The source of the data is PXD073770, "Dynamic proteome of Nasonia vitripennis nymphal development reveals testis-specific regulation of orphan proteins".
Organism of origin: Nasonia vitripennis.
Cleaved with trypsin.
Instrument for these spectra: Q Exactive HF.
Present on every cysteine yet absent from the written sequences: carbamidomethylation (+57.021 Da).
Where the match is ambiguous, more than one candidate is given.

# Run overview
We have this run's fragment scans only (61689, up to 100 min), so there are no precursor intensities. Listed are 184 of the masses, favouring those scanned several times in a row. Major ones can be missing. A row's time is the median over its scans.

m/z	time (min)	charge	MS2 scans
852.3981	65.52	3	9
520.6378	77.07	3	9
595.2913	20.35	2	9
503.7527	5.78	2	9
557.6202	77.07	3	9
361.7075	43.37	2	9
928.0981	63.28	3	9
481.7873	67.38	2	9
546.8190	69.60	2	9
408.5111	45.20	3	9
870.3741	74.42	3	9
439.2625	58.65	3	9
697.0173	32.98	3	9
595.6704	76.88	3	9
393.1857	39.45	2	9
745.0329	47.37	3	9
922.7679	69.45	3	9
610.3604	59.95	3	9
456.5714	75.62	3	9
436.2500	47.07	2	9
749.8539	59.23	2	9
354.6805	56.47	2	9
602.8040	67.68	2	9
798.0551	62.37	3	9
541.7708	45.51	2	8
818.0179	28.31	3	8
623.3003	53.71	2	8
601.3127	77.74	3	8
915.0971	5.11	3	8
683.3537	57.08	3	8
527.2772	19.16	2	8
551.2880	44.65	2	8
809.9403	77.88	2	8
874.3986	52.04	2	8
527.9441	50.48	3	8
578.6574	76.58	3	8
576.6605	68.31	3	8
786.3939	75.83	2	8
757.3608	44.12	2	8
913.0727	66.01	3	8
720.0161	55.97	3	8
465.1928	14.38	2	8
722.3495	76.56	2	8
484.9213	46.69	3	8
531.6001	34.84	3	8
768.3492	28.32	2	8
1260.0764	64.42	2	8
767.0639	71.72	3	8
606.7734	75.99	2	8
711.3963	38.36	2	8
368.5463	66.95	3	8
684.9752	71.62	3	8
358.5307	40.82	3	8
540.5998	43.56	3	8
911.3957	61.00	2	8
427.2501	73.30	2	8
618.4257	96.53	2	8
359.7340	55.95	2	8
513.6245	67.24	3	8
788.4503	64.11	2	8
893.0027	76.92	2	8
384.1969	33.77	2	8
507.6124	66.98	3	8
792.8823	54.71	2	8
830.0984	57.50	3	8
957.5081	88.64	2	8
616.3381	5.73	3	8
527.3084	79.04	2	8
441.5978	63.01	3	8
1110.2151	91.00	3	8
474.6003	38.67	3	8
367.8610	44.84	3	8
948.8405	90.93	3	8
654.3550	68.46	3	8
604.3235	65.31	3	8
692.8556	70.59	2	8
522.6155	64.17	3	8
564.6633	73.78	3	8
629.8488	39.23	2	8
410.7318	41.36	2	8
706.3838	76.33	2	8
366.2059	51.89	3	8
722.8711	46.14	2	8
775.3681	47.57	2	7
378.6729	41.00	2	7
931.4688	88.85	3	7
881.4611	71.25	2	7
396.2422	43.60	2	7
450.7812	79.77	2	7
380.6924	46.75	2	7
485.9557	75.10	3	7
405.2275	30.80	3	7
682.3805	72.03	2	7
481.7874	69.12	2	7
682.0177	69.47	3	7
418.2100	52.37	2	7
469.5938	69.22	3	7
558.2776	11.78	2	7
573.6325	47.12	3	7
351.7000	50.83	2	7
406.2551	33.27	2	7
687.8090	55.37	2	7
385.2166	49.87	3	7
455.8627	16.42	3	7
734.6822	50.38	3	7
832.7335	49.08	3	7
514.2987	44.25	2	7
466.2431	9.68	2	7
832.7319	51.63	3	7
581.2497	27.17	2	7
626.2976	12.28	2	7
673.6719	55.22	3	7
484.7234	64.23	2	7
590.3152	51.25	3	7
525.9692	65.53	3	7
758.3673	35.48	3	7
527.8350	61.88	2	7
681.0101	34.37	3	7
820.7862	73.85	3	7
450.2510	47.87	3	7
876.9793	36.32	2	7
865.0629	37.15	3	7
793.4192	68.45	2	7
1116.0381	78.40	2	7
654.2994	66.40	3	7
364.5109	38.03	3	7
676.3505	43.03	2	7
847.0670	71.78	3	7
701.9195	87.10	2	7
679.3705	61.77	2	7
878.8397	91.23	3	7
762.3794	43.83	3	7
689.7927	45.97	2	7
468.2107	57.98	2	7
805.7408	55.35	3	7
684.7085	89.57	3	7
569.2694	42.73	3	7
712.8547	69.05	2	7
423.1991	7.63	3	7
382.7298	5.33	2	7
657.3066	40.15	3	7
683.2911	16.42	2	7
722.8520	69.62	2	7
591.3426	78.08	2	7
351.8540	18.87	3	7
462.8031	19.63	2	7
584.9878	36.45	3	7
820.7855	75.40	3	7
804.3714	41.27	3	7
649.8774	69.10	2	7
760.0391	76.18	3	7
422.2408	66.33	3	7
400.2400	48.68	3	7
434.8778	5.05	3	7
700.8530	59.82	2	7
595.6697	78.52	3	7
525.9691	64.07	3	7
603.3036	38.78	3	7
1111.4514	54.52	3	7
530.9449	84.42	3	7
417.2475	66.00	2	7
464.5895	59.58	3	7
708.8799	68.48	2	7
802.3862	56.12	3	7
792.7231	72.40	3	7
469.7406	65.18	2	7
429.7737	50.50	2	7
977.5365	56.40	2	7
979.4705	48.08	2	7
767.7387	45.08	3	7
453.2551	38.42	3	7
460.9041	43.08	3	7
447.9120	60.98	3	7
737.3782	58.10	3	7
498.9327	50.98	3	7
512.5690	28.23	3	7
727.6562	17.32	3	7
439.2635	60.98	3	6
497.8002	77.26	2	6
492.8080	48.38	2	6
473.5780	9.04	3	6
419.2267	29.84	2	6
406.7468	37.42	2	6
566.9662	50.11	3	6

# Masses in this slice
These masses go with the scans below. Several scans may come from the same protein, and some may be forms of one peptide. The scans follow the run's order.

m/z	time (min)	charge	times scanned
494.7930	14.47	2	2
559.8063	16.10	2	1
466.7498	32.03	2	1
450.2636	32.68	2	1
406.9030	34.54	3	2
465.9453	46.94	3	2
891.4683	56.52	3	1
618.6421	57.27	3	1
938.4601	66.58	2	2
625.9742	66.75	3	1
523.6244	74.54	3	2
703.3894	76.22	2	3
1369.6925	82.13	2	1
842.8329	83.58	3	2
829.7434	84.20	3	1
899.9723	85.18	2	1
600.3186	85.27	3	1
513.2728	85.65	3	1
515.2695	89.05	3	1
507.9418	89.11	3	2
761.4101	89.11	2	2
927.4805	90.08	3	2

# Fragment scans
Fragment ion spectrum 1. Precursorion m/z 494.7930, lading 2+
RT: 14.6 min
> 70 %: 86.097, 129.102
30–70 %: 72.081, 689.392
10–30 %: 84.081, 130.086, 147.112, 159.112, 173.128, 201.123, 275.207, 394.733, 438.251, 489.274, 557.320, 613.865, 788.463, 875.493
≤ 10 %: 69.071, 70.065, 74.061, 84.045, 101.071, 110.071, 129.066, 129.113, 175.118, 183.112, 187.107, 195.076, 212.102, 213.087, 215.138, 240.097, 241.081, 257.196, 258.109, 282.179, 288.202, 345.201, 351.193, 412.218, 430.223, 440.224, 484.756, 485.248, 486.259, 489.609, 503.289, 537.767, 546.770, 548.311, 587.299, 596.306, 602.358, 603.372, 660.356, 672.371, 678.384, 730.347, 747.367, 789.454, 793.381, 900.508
Matches:
- ISVSVNNKK (prob. 0.99)
Protein: Phosphoribosylformylglycinamidine synthase (A0A7M7QV66)
Annotation: 72.08: imm. V, 84.08: imm. K-NH3, 86.10: imm. L/I, 129.10: y1-H2O, 130.09: y1-NH3, 147.11: y1, 159.11: internal SV-CO, 173.13: a2, 183.11: b2-H2O, 187.11: internal SV, 201.12: b2, 257.20: y2-H2O, 275.21: y2, 282.18: b3-H2O, 345.20: y6++, 394.73: y7++, 438.25: y8++, 486.26: y4-NH3, 503.29: y4, 602.36: y5, 672.37: y6-NH3, 689.39: y6, 788.46: y7, 875.49: y8

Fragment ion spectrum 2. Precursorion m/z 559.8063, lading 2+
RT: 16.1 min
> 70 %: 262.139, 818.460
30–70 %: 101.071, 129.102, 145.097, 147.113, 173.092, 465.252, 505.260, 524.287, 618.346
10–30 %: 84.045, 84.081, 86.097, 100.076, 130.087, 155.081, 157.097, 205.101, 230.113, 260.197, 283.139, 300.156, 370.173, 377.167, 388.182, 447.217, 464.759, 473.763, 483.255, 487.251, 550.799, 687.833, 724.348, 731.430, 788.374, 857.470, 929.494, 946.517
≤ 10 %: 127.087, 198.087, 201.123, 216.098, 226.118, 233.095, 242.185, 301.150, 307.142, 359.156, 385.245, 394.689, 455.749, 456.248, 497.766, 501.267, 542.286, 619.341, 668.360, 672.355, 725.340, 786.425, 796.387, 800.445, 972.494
Matches:
- ATQSLIKDDK (prob. 0.99)
Protein: Phosphoribosylformylglycinamidine synthase (A0A7M7QV66)
Annotation: 84.05: imm. Q-NH3, 84.08: imm. K-NH3, 86.10: imm. L/I, 101.07: imm. Q, 129.10: y1-H2O, 130.09: y1-NH3, 145.10: a2, 147.11: y1, 155.08: b2-H2O, 173.09: b2, 198.09: internal QS-H2O, 201.12: internal SL, 216.10: internal QS, 230.11: internal TQ, 242.19: internal IK, 262.14: y2, 283.14: b3-H2O, 301.15: b3, 359.16: y3-H2O, 370.17: b4-H2O, 377.17: y3, 388.18: b4, 464.76: y8-H2O++, 465.25: y8-NH3++, 473.76: y8++, 483.26: b5-H2O, 487.25: y4-H2O, 501.27: b5, 505.26: y4, 524.29: y9++, 550.80: precursor-H2O++, 618.35: y5, 731.43: y6, 800.45: y7-H2O, 818.46: y7, 857.47: b8, 929.49: y8-NH3, 946.52: y8, 972.49: b9

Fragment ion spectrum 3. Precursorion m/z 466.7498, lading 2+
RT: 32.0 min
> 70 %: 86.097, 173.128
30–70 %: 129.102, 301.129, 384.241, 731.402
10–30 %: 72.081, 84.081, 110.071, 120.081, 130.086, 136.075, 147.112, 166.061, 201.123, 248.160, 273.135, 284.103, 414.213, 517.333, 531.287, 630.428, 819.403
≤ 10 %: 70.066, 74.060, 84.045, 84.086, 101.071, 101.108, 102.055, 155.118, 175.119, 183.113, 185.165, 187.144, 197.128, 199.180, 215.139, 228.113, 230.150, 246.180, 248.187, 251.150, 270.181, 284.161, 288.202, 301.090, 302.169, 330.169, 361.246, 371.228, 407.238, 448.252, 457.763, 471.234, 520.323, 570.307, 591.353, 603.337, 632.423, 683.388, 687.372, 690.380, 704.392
Matches:
- ISELEDVK (prob. 0.95)
Protein: Phosphoribosylformylglycinamidine synthase (A0A7M7QV66)
Annotation: 72.08: imm. V, 84.05: imm. E-H2O, 84.08: imm. K-NH3, 86.10: imm. L/I, 101.11: imm. K, 102.06: imm. E, 129.10: y1-H2O, 130.09: y1-NH3, 147.11: y1, 173.13: a2, 183.11: b2-H2O, 201.12: b2, 246.18: y2, 302.17: y5++, 330.17: b3, 603.34: y5, 819.40: y7
Looks chimeric with: YHLGVITK/2 at m/z 465.77, with 248.16: y2, 301.13: b2, 361.25: y3, 414.21: b3, 471.23: b4, 517.33: y5, 683.39: b6

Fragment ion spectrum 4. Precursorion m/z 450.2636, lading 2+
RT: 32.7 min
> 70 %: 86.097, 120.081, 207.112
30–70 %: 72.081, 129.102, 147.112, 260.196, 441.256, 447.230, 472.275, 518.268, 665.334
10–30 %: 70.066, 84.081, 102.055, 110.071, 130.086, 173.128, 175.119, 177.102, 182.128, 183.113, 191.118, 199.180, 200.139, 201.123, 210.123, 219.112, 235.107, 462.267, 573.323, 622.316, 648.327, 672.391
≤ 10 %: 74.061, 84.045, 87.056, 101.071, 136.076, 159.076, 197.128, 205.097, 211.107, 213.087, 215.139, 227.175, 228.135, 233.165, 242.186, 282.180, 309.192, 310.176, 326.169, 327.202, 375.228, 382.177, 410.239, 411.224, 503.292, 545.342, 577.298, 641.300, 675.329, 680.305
Matches:
- QVVTPDLK (prob. 0.99)
Protein: Phosphoribosylformylglycinamidine synthase (A0A7M7QV66)
Annotation: 70.07: imm. P, 72.08: imm. V, 74.06: imm. T, 84.05: imm. Q-NH3, 84.08: imm. K-NH3, 86.10: imm. L/I, 101.07: a1, 129.10: y1-H2O, 130.09: y1-NH3, 147.11: y1, 173.13: internal VT-CO, 183.11: internal VT-H2O, 200.14: a2, 201.12: internal VT, 210.12: b2-H2O, 211.11: b2-NH3, 213.09: internal PD, 228.14: b2, 242.19: y2-H2O, 260.20: y2, 309.19: b3-H2O, 310.18: b3-NH3, 326.17: internal PDL, 327.20: b3, 410.24: b4-H2O, 411.22: b4-NH3, 441.26: precursor-H2O++, 472.28: y4, 573.32: y5, 622.32: b6-H2O, 672.39: y6
Looks chimeric with: SFFAGSQR/2 at m/z 450.22, with 175.12: y1, 235.11: b2, 382.18: b3, 447.23: y4, 518.27: y5, 665.33: y6

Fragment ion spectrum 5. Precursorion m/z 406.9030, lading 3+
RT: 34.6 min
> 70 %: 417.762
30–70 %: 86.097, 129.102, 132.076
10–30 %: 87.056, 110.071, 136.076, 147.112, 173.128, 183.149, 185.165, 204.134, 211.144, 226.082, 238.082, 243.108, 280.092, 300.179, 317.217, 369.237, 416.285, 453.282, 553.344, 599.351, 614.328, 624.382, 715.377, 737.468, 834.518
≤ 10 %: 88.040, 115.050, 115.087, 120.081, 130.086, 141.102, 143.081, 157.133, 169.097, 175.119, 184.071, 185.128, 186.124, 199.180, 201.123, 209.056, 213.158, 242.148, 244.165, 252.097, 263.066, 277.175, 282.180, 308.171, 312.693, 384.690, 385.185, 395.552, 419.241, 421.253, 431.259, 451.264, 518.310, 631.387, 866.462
Matches:
- NQAAPLAHVIGK (prob. 0.99)
Protein: Phosphoribosylformylglycinamidine synthase (A0A7M7QV66)
Annotation: 86.10: imm. L/I, 87.06: a1, 110.07: imm. H, 115.09: internal AA-CO, 129.10: y1-H2O, 130.09: y1-NH3, 141.10: internal AP-CO, 143.08: internal AA, 147.11: y1, 157.13: internal LA-CO, 169.10: internal AP, 183.15: internal PL-CO, 185.13: internal LA, 185.17: internal VI-CO, 186.12: y2-H2O, 204.13: y2, 211.14: internal PL, 213.16: internal VI, 226.08: b2-NH3, 243.11: b2, 277.18: y5++, 282.18: internal APL, 308.17: internal AHV, 312.69: y6++, 317.22: y3, 369.24: y7++, 385.19: b4, 416.29: y4, 417.76: y8++, 419.24: internal PLAH, 421.25: internal LAHV, 453.28: y9++, 518.31: internal PLAHV, 553.34: y5, 624.38: y6, 631.39: internal PLAHVI, 737.47: y7, 834.52: y8

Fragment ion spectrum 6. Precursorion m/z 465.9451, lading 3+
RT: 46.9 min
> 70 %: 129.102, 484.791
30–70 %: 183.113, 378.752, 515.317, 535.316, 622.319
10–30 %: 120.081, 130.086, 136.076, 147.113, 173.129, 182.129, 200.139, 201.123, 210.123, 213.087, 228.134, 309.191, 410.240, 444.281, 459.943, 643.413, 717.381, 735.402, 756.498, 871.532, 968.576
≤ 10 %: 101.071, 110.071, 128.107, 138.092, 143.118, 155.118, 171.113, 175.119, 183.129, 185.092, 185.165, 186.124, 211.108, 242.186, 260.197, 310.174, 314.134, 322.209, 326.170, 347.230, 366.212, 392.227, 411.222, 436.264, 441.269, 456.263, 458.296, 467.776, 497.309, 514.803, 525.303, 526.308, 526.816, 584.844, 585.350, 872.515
Compared with scan 4, this peptide measures about 496.30 Da heavier. Shared peaks include that scan's b2, y1 and y2. Moved by the same mass: that scan's y4 to 968.58 (y9 here).
Matches:
- QVVTPDLKAPSLK (prob. 0.99)
Protein: Phosphoribosylformylglycinamidine synthase (A0A7M7QV66)
Annotation: 101.07: a1, 129.10: y1-H2O, 130.09: y1-NH3, 147.11: y1, 173.13: internal VT-CO, 183.11: internal VT-H2O, 185.09: internal PS, 200.14: a2, 201.12: internal VT, 210.12: b2-H2O, 211.11: b2-NH3, 213.09: internal PD, 228.13: b2, 242.19: y2-H2O, 260.20: y2, 309.19: b3-H2O, 310.17: b3-NH3, 314.13: internal TPD, 322.21: y6++, 326.17: internal PDL, 347.23: y3, 378.75: y7++, 410.24: b4-H2O, 411.22: b4-NH3, 436.26: y8++, 444.28: y4, 459.94: precursor-H2O+++, 467.78: b9-H2O++, 484.79: y9++, 497.31: y5-H2O, 515.32: y5, 525.30: b5, 526.31: y10-H2O++, 535.32: y10++, 584.84: y11++, 585.35: y11++ isotope, 622.32: b6-H2O, 643.41: y6, 735.40: b7-H2O, 756.50: y7, 871.53: y8, 968.58: y9

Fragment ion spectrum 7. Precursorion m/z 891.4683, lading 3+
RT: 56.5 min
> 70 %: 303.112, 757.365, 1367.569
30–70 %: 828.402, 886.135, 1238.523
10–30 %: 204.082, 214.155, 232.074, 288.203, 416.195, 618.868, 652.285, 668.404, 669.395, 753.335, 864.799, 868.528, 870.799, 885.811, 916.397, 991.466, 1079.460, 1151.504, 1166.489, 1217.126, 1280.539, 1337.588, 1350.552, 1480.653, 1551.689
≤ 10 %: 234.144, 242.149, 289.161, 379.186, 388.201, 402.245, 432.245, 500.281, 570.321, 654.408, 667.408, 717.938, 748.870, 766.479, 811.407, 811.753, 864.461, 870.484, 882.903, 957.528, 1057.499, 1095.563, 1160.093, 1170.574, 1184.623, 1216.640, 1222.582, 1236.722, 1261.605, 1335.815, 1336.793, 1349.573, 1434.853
Matches:
- VGKGEVVKAPGTLVVSCYAPCPDIR (prob. 0.99)
Protein: Phosphoribosylformylglycinamidine synthase (A0A7M7QV66)
Annotation: 288.20: y2, 379.19: y6++, 500.28: y4, 570.32: b6, 618.87: b13++, 668.40: b14++, 669.40: b7, 717.94: b15++, 757.37: y6, 828.40: y7, 868.53: b9, 991.47: y8, 1151.50: y9, 1236.72: b13, 1238.52: y10, 1335.82: b14, 1337.59: y11, 1434.85: b15

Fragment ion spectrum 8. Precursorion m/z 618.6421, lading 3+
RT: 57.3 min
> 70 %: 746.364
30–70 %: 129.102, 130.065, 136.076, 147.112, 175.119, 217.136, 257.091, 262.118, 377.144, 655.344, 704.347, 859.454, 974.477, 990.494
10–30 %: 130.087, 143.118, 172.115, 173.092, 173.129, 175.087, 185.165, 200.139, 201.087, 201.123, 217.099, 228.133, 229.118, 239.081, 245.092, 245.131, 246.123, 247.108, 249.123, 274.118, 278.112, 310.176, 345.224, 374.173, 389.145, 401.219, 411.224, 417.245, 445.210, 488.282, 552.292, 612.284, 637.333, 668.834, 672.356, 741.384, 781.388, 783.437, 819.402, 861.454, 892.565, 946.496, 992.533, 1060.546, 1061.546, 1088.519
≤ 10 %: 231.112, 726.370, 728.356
Matches:
- EFGIAIDGGKDSLSM(ox)AAR (prob. 0.90)
Protein: Phosphoribosylformylglycinamidine synthase (A0A7M7QV66)
Annotation: 175.12: y1, 249.12: a2, 612.28: y12++, 668.83: y13++, 704.35: y14++, 728.36: b7-H2O, 746.36: b7
Looks chimeric with: FNDIEEAIER/2 at m/z 618.30, with 262.12: b2, 377.14: b3, 417.25: y3, 488.28: y4, 859.45: y7, 974.48: y8, 1088.52: y9

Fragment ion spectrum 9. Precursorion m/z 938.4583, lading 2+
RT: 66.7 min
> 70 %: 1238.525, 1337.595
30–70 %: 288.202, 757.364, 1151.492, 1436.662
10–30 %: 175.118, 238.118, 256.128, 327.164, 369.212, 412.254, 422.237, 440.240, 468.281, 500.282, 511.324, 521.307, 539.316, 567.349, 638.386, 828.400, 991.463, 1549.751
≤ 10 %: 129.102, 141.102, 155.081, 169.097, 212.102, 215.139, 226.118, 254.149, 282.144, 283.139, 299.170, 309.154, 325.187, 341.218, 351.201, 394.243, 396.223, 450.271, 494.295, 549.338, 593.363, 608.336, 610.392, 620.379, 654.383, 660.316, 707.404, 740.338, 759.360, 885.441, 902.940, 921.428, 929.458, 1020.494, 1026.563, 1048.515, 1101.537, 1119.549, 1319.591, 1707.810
Relative to scan 7, the neutral mass is about 796.48 Da lighter. Recurring here: that scan's y2, y4, y6, y7, y8, y9, y10 and y11. Moved by the same mass: scan 7's b15 to 638.39 (b7 here).
Matches:
- APGTLVVSCYAPCPDIR (prob. 0.99)
Protein: Phosphoribosylformylglycinamidine synthase (A0A7M7QV66)
Annotation: 141.10: a2, 155.08: internal PG, 169.10: b2, 175.12: y1, 215.14: internal TL, 226.12: b3, 238.12: internal PGT-H2O, 256.13: internal PGT, 288.20: y2, 299.17: a4, 309.15: b4-H2O, 327.16: b4, 369.21: internal PGTL, 422.24: b5-H2O, 468.28: internal PGTLV, 500.28: y4, 511.32: a6, 521.31: b6-H2O, 539.32: b6, 567.35: internal PGTLVV, 610.39: a7, 620.38: b7-H2O, 638.39: b7, 660.32: y5, 707.40: b8-H2O, 740.34: y6-NH3, 757.36: y6, 828.40: y7, 885.44: b9, 902.94: y16++, 929.46: precursor-H2O++, 991.46: y8, 1048.52: b10, 1101.54: b11-H2O, 1119.55: b11, 1151.49: y9, 1238.53: y10, 1319.59: y11-H2O, 1337.60: y11, 1436.66: y12, 1549.75: y13, 1707.81: y15

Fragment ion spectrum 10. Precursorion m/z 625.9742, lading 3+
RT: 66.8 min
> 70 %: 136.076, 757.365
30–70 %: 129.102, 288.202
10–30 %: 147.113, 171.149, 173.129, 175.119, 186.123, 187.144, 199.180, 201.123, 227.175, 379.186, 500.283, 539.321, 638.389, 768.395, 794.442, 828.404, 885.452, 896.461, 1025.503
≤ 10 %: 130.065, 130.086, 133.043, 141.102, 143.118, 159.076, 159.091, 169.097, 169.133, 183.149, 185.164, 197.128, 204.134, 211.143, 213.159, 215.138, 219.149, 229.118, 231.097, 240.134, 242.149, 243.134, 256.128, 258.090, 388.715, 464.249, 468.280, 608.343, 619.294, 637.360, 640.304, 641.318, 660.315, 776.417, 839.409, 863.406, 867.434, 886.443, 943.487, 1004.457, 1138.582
The same neutral mass as scan 9, at another charge and at about the same time. Recurring here: that scan's b7, b9, y1, y2, y4, y5, y6 and y7.
Matches:
- APGTLVVSCYAPCPDIR (prob. 0.99)
Protein: Phosphoribosylformylglycinamidine synthase (A0A7M7QV66)
Annotation: 133.04: imm. C(cam), 136.08: imm. Y, 141.10: a2, 159.08: internal GT, 169.10: b2, 175.12: y1, 185.16: internal LV-CO, 187.14: internal TL-CO, 197.13: internal TL-H2O, 201.12: internal DI-CO, 213.16: internal LV, 215.14: internal TL, 229.12: internal DI, 256.13: internal PGT, 258.09: internal PC, 288.20: y2, 379.19: y6++, 468.28: internal PGTLV, 500.28: y4, 539.32: b6, 638.39: b7, 660.32: y5, 757.37: y6, 828.40: y7, 867.43: b9-H2O, 885.45: b9

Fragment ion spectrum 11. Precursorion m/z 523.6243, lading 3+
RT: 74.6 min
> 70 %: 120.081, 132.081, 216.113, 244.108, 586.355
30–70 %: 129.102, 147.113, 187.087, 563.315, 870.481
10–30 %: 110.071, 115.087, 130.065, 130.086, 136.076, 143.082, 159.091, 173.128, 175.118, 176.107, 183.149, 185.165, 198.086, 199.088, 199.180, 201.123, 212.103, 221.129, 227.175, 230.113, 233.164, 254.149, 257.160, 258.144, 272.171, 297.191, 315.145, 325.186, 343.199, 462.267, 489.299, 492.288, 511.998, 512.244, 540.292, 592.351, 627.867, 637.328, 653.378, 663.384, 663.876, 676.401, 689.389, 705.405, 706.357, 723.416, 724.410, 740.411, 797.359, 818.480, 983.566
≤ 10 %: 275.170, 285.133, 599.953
Matches:
- GWAASLLFHPTLQK (prob. 0.99)
Protein: Phosphoribosylformylglycinamidine synthase (A0A7M7QV66)
Annotation: 110.07: imm. H, 115.09: internal AA-CO, 120.08: imm. F, 129.10: y1-H2O, 130.09: y1-NH3, 143.08: internal AA, 147.11: y1, 159.09: imm. W, 199.18: internal LL-CO, 212.10: internal AAS-H2O, 216.11: a2, 227.18: internal LL, 230.11: internal AAS, 244.11: b2, 257.16: y2-H2O, 258.14: y2-NH3, 275.17: y2, 285.13: internal FH, 315.15: b3, 325.19: internal TLQ-H2O, 343.20: internal TLQ, 489.30: y4, 492.29: y8++, 586.36: y5, 592.35: y10++, 627.87: y11++, 663.38: y12++, 705.41: y6-H2O, 723.42: y6, 870.48: y7, 983.57: y8
Looks chimeric with: SLHDALCVLTSTVR/3 at m/z 524.61, with 175.12: y1, 201.12: b2, 462.27: y4, 563.32: y5, 637.33: b6, 676.40: y6, 797.36: b7

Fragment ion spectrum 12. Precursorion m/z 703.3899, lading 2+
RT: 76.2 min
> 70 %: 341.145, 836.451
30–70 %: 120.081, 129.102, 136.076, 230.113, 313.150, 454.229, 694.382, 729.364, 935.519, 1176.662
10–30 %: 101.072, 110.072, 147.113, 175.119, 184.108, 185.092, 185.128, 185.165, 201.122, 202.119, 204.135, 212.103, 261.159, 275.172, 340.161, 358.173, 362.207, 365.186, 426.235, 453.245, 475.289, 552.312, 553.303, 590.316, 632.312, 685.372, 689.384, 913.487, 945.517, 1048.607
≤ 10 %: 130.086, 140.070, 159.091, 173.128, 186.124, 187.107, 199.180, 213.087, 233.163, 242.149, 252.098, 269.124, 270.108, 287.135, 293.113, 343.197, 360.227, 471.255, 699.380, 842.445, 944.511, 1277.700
Matches:
- QTGALVFVDLSAGK (prob. 0.99)
Protein: Phosphoribosylformylglycinamidine synthase (A0A7M7QV66)
Annotation: 101.07: a1, 120.08: imm. F, 129.10: y1-H2O, 130.09: y1-NH3, 147.11: y1, 173.13: internal LS-CO, 185.13: internal AL, 186.12: y2-H2O, 187.11: y2-NH3, 201.12: internal LS, 202.12: a2, 204.14: y2, 212.10: b2-H2O, 213.09: b2-NH3, 230.11: b2, 242.15: internal GAL, 269.12: b3-H2O, 270.11: b3-NH3, 275.17: y3, 287.14: b3, 340.16: b4-H2O, 341.15: b4-NH3, 343.20: internal TGAL, 358.17: b4, 360.23: internal LVF, 362.21: y4, 453.25: b5-H2O, 454.23: b5-NH3, 471.26: b5, 475.29: y5, 552.31: b6-H2O, 553.30: b6-NH3, 590.32: y6, 689.38: y7, 694.38: precursor-H2O++, 699.38: b7-H2O, 836.45: y8, 913.49: b9-H2O, 935.52: y9, 1048.61: y10, 1176.66: y12, 1277.70: y13

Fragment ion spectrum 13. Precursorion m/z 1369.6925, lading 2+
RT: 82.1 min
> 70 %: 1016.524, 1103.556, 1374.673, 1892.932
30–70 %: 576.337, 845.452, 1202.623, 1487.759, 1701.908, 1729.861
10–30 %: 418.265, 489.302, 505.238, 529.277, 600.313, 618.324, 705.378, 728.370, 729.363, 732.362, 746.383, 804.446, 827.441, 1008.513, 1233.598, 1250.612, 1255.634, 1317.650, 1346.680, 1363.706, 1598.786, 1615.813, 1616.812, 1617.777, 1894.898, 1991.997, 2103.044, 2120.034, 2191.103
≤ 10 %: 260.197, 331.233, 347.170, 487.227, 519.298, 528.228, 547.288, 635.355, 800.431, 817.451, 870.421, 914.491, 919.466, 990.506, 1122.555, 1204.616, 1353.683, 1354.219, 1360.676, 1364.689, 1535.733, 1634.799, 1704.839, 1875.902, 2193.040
Matches:
- LGGTAFAQVYNQLGDVSPDVESASAIK at M+1 (prob. 0.99)
Protein: Phosphoribosylformylglycinamidine synthase (A0A7M7QV66)
Annotation: 260.20: y2, 331.23: y3, 347.17: internal FAQ, 418.27: y4, 489.30: y5, 505.24: internal QVYN, 528.23: internal PDVES, 529.28: b6-H2O, 547.29: b6, 576.34: y6, 600.31: b7-H2O, 618.32: b7, 705.38: y7, 728.37: b8-H2O, 729.36: b8-NH3, 746.38: b8, 804.45: y8, 817.45: a9, 827.44: b9-H2O, 845.45: b9, 919.47: y9, 990.51: b10-H2O, 1008.51: b10, 1016.52: y10, 1103.56: y11, 1122.56: b11, 1202.62: y12, 1233.60: b12-NH3, 1250.61: b12, 1255.63: y24++, 1317.65: y13, 1346.68: b13-NH3, 1360.68: precursor-NH3++, 1363.71: b13, 1374.67: y14, 1487.76: y15, 1535.73: b15, 1598.79: y16-NH3, 1615.81: y16, 1616.81: b16-H2O, 1617.78: b16-NH3, 1634.80: b16, 1704.84: b17-NH3, 1729.86: y17, 1875.90: y18-NH3, 1892.93: y18, 1992.00: y19, 2103.04: y20-NH3, 2120.03: y20, 2191.10: y21

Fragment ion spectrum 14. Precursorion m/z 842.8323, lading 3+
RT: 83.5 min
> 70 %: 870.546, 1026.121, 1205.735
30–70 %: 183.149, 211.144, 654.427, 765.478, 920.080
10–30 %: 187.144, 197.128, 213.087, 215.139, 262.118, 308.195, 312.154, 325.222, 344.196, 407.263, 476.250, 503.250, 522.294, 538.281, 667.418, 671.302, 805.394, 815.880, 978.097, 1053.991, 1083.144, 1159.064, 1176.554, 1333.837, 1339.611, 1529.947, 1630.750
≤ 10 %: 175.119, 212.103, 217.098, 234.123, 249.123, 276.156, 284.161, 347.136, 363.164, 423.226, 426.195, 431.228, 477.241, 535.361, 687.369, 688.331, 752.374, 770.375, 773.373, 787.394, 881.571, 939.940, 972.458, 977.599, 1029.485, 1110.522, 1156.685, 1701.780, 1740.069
Matches:
- LTFNPDVPLPVKPNLNIPVAVLR (prob. 0.99)
Protein: Phosphoribosylformylglycinamidine synthase (A0A7M7QV66)
Annotation: 175.12: y1, 183.15: internal PL-CO, 187.14: a2, 197.13: b2-H2O, 211.14: internal PL, 212.10: internal NP, 213.09: internal PD, 215.14: b2, 234.12: internal FN-CO, 249.12: internal TF, 262.12: internal FN, 308.20: internal PLP, 312.15: internal PDV, 325.22: internal PVK, 344.20: b3-H2O, 363.16: internal TFN, 407.26: internal VPLP, 426.20: internal NPDV, 476.25: b4, 522.29: internal PDVPL, 535.36: internal PLPVK, 654.43: y6, 667.42: y12++, 671.30: b6-NH3, 688.33: b6, 765.48: y14++, 770.38: b7-NH3, 787.39: b7, 870.55: y16++, 920.08: y17++, 977.60: y18++, 978.10: y18++ isotope, 1026.12: y19++, 1083.14: y20++, 1156.69: y21++, 1205.74: y11, 1333.84: y12, 1529.95: y14

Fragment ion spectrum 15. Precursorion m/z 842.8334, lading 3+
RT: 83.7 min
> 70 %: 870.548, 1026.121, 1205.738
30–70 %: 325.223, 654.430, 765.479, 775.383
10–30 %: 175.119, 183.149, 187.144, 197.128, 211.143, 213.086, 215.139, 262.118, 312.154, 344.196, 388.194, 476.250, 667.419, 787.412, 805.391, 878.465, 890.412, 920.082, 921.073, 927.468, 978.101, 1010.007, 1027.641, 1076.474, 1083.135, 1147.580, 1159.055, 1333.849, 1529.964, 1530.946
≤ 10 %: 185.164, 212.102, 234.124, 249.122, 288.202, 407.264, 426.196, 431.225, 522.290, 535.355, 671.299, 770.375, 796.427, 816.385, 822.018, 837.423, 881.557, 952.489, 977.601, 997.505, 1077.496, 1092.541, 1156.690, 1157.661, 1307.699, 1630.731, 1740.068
Same precursor as scan 14 and at about the same time. Recurring here: that scan's y12++, y14, y14++, y16++, y17++, y18++, y19++ and y20++.
Matches:
- LTFNPDVPLPVKPNLNIPVAVLR (prob. 0.99)
Protein: Phosphoribosylformylglycinamidine synthase (A0A7M7QV66)
Annotation: 175.12: y1, 183.15: internal PL-CO, 187.14: a2, 197.13: b2-H2O, 211.14: internal PL, 212.10: internal NP, 213.09: internal PD, 215.14: b2, 234.12: internal FN-CO, 249.12: internal TF, 262.12: internal FN, 288.20: y2, 312.15: internal PDV, 325.22: internal PVK, 344.20: b3-H2O, 407.26: internal VPLP, 426.20: internal NPDV, 476.25: b4, 522.29: internal PDVPL, 654.43: y6, 667.42: y12++, 671.30: b6-NH3, 765.48: y14++, 770.38: b7-NH3, 822.02: y15++, 870.55: y16++, 881.56: y8, 920.08: y17++, 977.60: y18++, 978.10: y18++ isotope, 1026.12: y19++, 1083.14: y20++, 1205.74: y11, 1529.96: y14

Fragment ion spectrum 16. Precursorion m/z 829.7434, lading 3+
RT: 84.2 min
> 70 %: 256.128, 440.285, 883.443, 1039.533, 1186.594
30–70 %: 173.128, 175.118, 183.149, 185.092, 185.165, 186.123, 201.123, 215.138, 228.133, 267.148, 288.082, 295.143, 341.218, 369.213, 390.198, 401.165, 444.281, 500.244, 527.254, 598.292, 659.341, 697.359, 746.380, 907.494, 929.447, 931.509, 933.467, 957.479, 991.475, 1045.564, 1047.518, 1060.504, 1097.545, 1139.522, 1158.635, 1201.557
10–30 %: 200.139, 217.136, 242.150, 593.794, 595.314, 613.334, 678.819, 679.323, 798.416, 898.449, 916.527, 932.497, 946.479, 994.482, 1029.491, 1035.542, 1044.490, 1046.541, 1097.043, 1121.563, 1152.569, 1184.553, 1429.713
Matches:
- SPAIMLQGMEGSVFGVWVAHGEGK (prob. 0.99)
Protein: Phosphoribosylformylglycinamidine synthase (A0A7M7QV66)
Annotation: 185.09: b2, 186.12: y2-H2O, 228.13: a3, 256.13: b3, 341.22: a4, 369.21: b4, 390.20: y4, 500.24: b5, 527.25: y5, 593.79: y11++, 598.29: y6, 613.33: b6, 697.36: y7, 798.42: b8, 883.44: y8, 929.45: b9, 994.48: y19++, 1039.53: y10, 1186.59: y11, 1429.71: y14

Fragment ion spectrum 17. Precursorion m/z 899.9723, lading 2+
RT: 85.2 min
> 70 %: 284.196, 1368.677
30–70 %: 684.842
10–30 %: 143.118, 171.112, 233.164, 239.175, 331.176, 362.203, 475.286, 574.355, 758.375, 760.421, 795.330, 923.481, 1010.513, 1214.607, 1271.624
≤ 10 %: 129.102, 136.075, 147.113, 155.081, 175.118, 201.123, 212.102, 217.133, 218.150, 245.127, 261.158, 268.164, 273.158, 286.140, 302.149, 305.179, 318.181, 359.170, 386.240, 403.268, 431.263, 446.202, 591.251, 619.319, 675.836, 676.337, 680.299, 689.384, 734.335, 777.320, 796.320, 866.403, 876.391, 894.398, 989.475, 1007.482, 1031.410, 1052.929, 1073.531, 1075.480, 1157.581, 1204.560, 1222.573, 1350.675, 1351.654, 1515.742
Matches:
- GIIFPGGFSYADVLGSAK (prob. 0.99)
Protein: Phosphoribosylformylglycinamidine synthase (A0A7M7QV66)
Annotation: 129.10: y1-H2O, 136.08: imm. Y, 143.12: a2, 147.11: y1, 155.08: internal PG, 171.11: b2, 201.12: y2-NH3, 212.10: internal PGG, 217.13: internal FP-CO, 218.15: y2, 233.16: internal IF-CO, 245.13: internal FP, 261.16: internal IF, 284.20: b3, 286.14: internal ADV, 302.15: internal FPG, 305.18: y3, 359.17: internal FPGG, 362.20: y4, 403.27: a4, 431.26: b4, 446.20: internal PGGFS, 475.29: y5, 574.36: y6, 675.84: y14-H2O++, 676.34: y14-H2O++ isotope, 684.84: y14++, 689.38: y7, 758.38: y15++, 760.42: y8, 923.48: y9, 1010.51: y10, 1157.58: y11, 1214.61: y12, 1271.62: y13, 1350.68: y14-H2O, 1351.65: y14-NH3, 1368.68: y14, 1515.74: y15

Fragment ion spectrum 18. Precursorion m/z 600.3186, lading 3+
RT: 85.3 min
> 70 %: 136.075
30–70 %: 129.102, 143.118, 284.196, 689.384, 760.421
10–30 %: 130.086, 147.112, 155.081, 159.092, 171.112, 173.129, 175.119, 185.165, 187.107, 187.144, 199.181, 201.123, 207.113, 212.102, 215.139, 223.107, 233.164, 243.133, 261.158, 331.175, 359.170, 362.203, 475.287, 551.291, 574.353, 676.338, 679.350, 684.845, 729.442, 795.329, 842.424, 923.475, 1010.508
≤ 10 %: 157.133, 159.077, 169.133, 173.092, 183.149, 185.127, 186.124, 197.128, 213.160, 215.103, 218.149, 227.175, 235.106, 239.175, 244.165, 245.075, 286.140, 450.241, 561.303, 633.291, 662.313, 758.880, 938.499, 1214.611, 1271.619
Same neutral mass as scan 17, in a different charge state and at about the same time. Shared peaks include scan 17's y6, y7, y8, y9, y10, y12, y13 and y14++.
Matches:
- GIIFPGGFSYADVLGSAK (prob. 0.99)
Protein: Phosphoribosylformylglycinamidine synthase (A0A7M7QV66)
Annotation: 129.10: y1-H2O, 130.09: y1-NH3, 136.08: imm. Y, 143.12: a2, 147.11: y1, 155.08: internal PG, 159.08: internal SA, 171.11: b2, 173.09: y4-NH3++, 185.17: internal VL-CO, 187.11: internal DV-CO, 199.18: internal II-CO, 201.12: y2-NH3, 207.11: internal FS-CO, 212.10: internal PGG, 213.16: internal VL, 215.10: internal DV, 218.15: y2, 227.18: internal II, 233.16: internal IF-CO, 235.11: internal FS, 261.16: internal IF, 284.20: b3, 286.14: internal ADV, 359.17: internal FPGG, 362.20: y4, 475.29: y5, 574.35: y6, 676.34: y14-NH3++, 684.85: y14++, 689.38: y7, 760.42: y8, 923.48: y9, 1010.51: y10, 1214.61: y12, 1271.62: y13

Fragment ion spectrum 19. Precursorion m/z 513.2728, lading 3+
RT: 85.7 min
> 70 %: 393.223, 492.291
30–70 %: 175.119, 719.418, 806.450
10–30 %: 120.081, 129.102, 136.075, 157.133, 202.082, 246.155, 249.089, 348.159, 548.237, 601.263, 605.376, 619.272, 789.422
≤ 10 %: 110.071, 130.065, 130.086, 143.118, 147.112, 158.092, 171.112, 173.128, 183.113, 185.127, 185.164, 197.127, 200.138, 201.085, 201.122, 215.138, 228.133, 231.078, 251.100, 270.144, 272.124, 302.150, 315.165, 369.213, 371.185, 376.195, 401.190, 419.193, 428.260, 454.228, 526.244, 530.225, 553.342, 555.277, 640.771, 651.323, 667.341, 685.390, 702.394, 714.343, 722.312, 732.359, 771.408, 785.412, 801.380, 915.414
Matches:
- M(ox)TVAEALSNLVFAR (prob. 0.99)
Protein: Phosphoribosylformylglycinamidine synthase (A0A7M7QV66)
Annotation: 120.08: imm. F, 143.12: internal VA-CO, 157.13: internal AL-CO, 158.09: y1-NH3, 171.11: internal VA, 173.13: internal TV-CO, 175.12: y1, 183.11: internal TV-H2O, 185.13: internal AL, 200.14: internal NL-CO, 201.09: internal AE, 201.12: internal TV, 202.08: internal SN, 228.13: internal NL, 231.08: b2-H2O, 246.16: y2, 249.09: b2, 272.12: internal AEA, 315.17: internal LSN, 348.16: b3, 376.20: y3-NH3, 393.22: y3, 419.19: b4, 492.29: y4, 530.23: b5-H2O, 548.24: b5, 555.28: b6-CH4SO, 601.26: b6-H2O, 605.38: y5, 619.27: b6, 702.39: y6-NH3, 714.34: b7-H2O, 719.42: y6, 732.36: b7, 789.42: y7-NH3, 801.38: b8-H2O, 806.45: y7, 915.41: b9-H2O

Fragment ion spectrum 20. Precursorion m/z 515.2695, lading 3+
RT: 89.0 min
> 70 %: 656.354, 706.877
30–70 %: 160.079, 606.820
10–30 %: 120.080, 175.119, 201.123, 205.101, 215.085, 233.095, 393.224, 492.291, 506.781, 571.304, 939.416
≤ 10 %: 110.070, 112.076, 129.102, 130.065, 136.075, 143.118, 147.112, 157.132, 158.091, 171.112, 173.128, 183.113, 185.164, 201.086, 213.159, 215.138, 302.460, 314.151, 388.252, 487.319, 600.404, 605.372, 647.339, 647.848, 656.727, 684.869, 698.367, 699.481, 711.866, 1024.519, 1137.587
Relative to scan 19, this peptide measures about 5.99 Da heavier. Shared peaks include scan 19's y1, y3, y4 and y5.
Matches:
- MTVAEALSNLVFAR, carrying a sodium ion in place of a proton (+21.982 Da) at an undetermined site (prob. 0.90)
Protein: Phosphoribosylformylglycinamidine synthase (A0A7M7QV66)
Annotation: 120.08: imm. F, 143.12: internal VA-CO, 158.09: y1-NH3, 171.11: internal VA, 173.13: internal TV-CO, 175.12: y1, 183.11: internal TV-H2O, 185.16: internal LV-CO, 201.12: internal TV, 205.10: a2, 213.16: internal LV, 215.09: b2-H2O, 233.10: b2, 314.15: b3-H2O, 393.22: y3, 492.29: y4, 571.30: y10++, 605.37: y5, 606.82: y11++, 656.35: y12++, 698.37: y13-NH3++, 706.88: y13++, 939.42: b9

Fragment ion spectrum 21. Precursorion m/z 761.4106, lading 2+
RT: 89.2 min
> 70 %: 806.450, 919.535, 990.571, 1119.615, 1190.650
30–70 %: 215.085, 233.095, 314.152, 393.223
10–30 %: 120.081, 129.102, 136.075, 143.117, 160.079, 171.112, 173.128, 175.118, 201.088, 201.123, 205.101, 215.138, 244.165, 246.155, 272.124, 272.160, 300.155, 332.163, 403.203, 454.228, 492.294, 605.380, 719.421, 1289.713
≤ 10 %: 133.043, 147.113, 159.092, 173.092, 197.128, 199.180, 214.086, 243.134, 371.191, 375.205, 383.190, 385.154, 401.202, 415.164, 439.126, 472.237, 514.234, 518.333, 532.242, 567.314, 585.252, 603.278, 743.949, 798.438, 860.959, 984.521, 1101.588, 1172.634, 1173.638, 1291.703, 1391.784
Relative to scan 19, the neutral mass is about 15.99 Da lighter. Recurring here: that scan's y1, y2, y3, y4, y5, y6 and y7. Shifted by that mass: scan 19's b2 to 233.10, b3 to 332.16, b4 to 403.20, b5 to 532.24, b6 to 603.28.
Matches:
- MTVAEALSNLVFAR (prob. 0.99)
Protein: Phosphoribosylformylglycinamidine synthase (A0A7M7QV66)
Annotation: 120.08: imm. F, 143.12: internal VA-CO, 171.11: internal VA, 173.09: internal AE-CO, 173.13: internal TV-CO, 175.12: y1, 201.09: internal AE, 201.12: internal TV, 205.10: a2, 215.09: b2-H2O, 233.10: b2, 246.16: y2, 272.12: internal AEA, 272.16: internal TVA, 300.16: internal VAE, 314.15: b3-H2O, 332.16: b3, 371.19: internal VAEA, 375.21: a4, 393.22: y3, 401.20: internal TVAE, 403.20: b4, 492.29: y4, 514.23: b5-H2O, 532.24: b5, 603.28: b6, 605.38: y5, 719.42: y6, 806.45: y7, 919.54: y8, 990.57: y9, 1119.62: y10, 1172.63: y11-H2O, 1190.65: y11, 1289.71: y12

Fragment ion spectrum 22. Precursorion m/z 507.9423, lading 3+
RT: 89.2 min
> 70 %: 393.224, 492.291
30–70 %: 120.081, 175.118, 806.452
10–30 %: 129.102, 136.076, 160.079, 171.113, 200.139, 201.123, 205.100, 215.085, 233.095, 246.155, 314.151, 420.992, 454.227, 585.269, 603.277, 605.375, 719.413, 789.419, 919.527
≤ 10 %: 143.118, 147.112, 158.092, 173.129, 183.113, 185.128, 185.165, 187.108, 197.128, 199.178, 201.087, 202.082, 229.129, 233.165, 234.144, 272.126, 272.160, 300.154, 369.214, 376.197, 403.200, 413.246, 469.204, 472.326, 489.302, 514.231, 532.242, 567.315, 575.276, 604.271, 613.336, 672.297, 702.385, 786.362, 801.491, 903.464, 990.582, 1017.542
Same neutral mass as scan 21, in a different charge state and at about the same time. Recurring here: that scan's y1, y2, y3, y4, y5, y6, y7 and y8.
Matches:
- MTVAEALSNLVFAR (prob. 0.99)
Protein: Phosphoribosylformylglycinamidine synthase (A0A7M7QV66)
Annotation: 120.08: imm. F, 143.12: internal VA-CO, 158.09: y1-NH3, 171.11: internal VA, 173.13: internal TV-CO, 175.12: y1, 183.11: internal TV-H2O, 185.13: internal AL, 201.09: internal AE, 201.12: internal TV, 202.08: internal SN, 205.10: a2, 215.09: b2-H2O, 229.13: y2-NH3, 233.10: b2, 246.16: y2, 272.13: internal AEA, 272.16: internal TVA, 300.15: internal VAE, 314.15: b3-H2O, 376.20: y3-NH3, 393.22: y3, 403.20: b4, 492.29: y4, 514.23: b5-H2O, 532.24: b5, 585.27: b6-H2O, 603.28: b6, 605.38: y5, 702.39: y6-NH3, 719.41: y6, 789.42: y7-NH3, 806.45: y7, 919.53: y8

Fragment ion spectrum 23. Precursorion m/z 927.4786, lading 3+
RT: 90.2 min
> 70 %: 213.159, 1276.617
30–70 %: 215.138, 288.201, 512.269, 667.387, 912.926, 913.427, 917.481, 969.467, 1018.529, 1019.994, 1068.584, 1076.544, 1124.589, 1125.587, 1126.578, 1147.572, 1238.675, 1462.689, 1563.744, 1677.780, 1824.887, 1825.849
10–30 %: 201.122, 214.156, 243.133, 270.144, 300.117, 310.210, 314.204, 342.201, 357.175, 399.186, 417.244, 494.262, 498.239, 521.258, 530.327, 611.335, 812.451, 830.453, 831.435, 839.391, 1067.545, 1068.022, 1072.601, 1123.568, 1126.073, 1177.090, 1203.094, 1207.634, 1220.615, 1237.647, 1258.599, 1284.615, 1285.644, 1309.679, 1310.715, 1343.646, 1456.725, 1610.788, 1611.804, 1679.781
Matches:
- VLESTVLTLFNTWEETSYHLELR (prob. 0.99)
Protein: Phosphoribosylformylglycinamidine synthase (A0A7M7QV66)
Annotation: 201.12: internal TV, 213.16: b2, 215.14: internal LT, 243.13: internal LE, 288.20: y2, 314.20: a3, 342.20: b3, 417.24: y3, 512.27: b5-H2O, 530.33: y4, 611.34: b6-H2O, 667.39: y5, 812.45: y6-H2O, 830.45: y6, 839.39: y13++, 912.93: y14++, 913.43: y14++ isotope, 917.48: y7, 969.47: y15++, 1018.53: y8, 1019.99: y16++, 1067.55: y17-H2O++, 1068.02: y17-NH3++, 1076.54: y17++, 1126.07: y18++, 1147.57: y9, 1258.60: y10-H2O, 1276.62: y10, 1284.62: y21++, 1462.69: y11, 1563.74: y12, 1677.78: y13

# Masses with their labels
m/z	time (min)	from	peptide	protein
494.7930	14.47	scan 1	ISVSVNNKK	Phosphoribosylformylglycinamidine synthase (A0A7M7QV66)
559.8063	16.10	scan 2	ATQSLIKDDK	Phosphoribosylformylglycinamidine synthase (A0A7M7QV66)
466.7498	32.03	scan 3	ISELEDVK	Phosphoribosylformylglycinamidine synthase (A0A7M7QV66)
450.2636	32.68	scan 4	QVVTPDLK	Phosphoribosylformylglycinamidine synthase (A0A7M7QV66)
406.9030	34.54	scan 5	NQAAPLAHVIGK	Phosphoribosylformylglycinamidine synthase (A0A7M7QV66)
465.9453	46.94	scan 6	QVVTPDLKAPSLK	Phosphoribosylformylglycinamidine synthase (A0A7M7QV66)
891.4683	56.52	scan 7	VGKGEVVKAPGTLVVSCYAPCPDIR	Phosphoribosylformylglycinamidine synthase (A0A7M7QV66)
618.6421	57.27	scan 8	EFGIAIDGGKDSLSM(ox)AAR	Phosphoribosylformylglycinamidine synthase (A0A7M7QV66)
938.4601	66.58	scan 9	APGTLVVSCYAPCPDIR	Phosphoribosylformylglycinamidine synthase (A0A7M7QV66)
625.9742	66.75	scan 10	APGTLVVSCYAPCPDIR	Phosphoribosylformylglycinamidine synthase (A0A7M7QV66)
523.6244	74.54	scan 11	GWAASLLFHPTLQK	Phosphoribosylformylglycinamidine synthase (A0A7M7QV66)
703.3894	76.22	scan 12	QTGALVFVDLSAGK	Phosphoribosylformylglycinamidine synthase (A0A7M7QV66)
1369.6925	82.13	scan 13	LGGTAFAQVYNQLGDVSPDVESASAIK at M+1	Phosphoribosylformylglycinamidine synthase (A0A7M7QV66)
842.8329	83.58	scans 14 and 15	LTFNPDVPLPVKPNLNIPVAVLR	Phosphoribosylformylglycinamidine synthase (A0A7M7QV66)
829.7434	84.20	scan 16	SPAIMLQGMEGSVFGVWVAHGEGK	Phosphoribosylformylglycinamidine synthase (A0A7M7QV66)
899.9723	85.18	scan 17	GIIFPGGFSYADVLGSAK	Phosphoribosylformylglycinamidine synthase (A0A7M7QV66)
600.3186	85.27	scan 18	GIIFPGGFSYADVLGSAK	Phosphoribosylformylglycinamidine synthase (A0A7M7QV66)
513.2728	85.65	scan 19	M(ox)TVAEALSNLVFAR	Phosphoribosylformylglycinamidine synthase (A0A7M7QV66)
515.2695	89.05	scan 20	MTVAEALSNLVFAR, carrying a sodium ion in place of a proton (+21.982 Da) at an undetermined site	Phosphoribosylformylglycinamidine synthase (A0A7M7QV66)
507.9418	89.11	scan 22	MTVAEALSNLVFAR	Phosphoribosylformylglycinamidine synthase (A0A7M7QV66)
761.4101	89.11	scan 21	MTVAEALSNLVFAR	Phosphoribosylformylglycinamidine synthase (A0A7M7QV66)
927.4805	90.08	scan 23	VLESTVLTLFNTWEETSYHLELR	Phosphoribosylformylglycinamidine synthase (A0A7M7QV66)

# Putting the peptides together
- Scans 1, 2, 3, 4, 5, 6, 7, 8, 9, 10, 11, 12, 13, 14, 15, 16, 17, 18, 19, 20, 21, 22 and 23: 17 peptides of Phosphoribosylformylglycinamidine synthase (A0A7M7QV66). These scans cover residues 739-760, 791-860, 863-889, 894-903, 971-982, 992-1023, 1047-1069, 1110-1141 and 1202-1225 of its 1324 residues.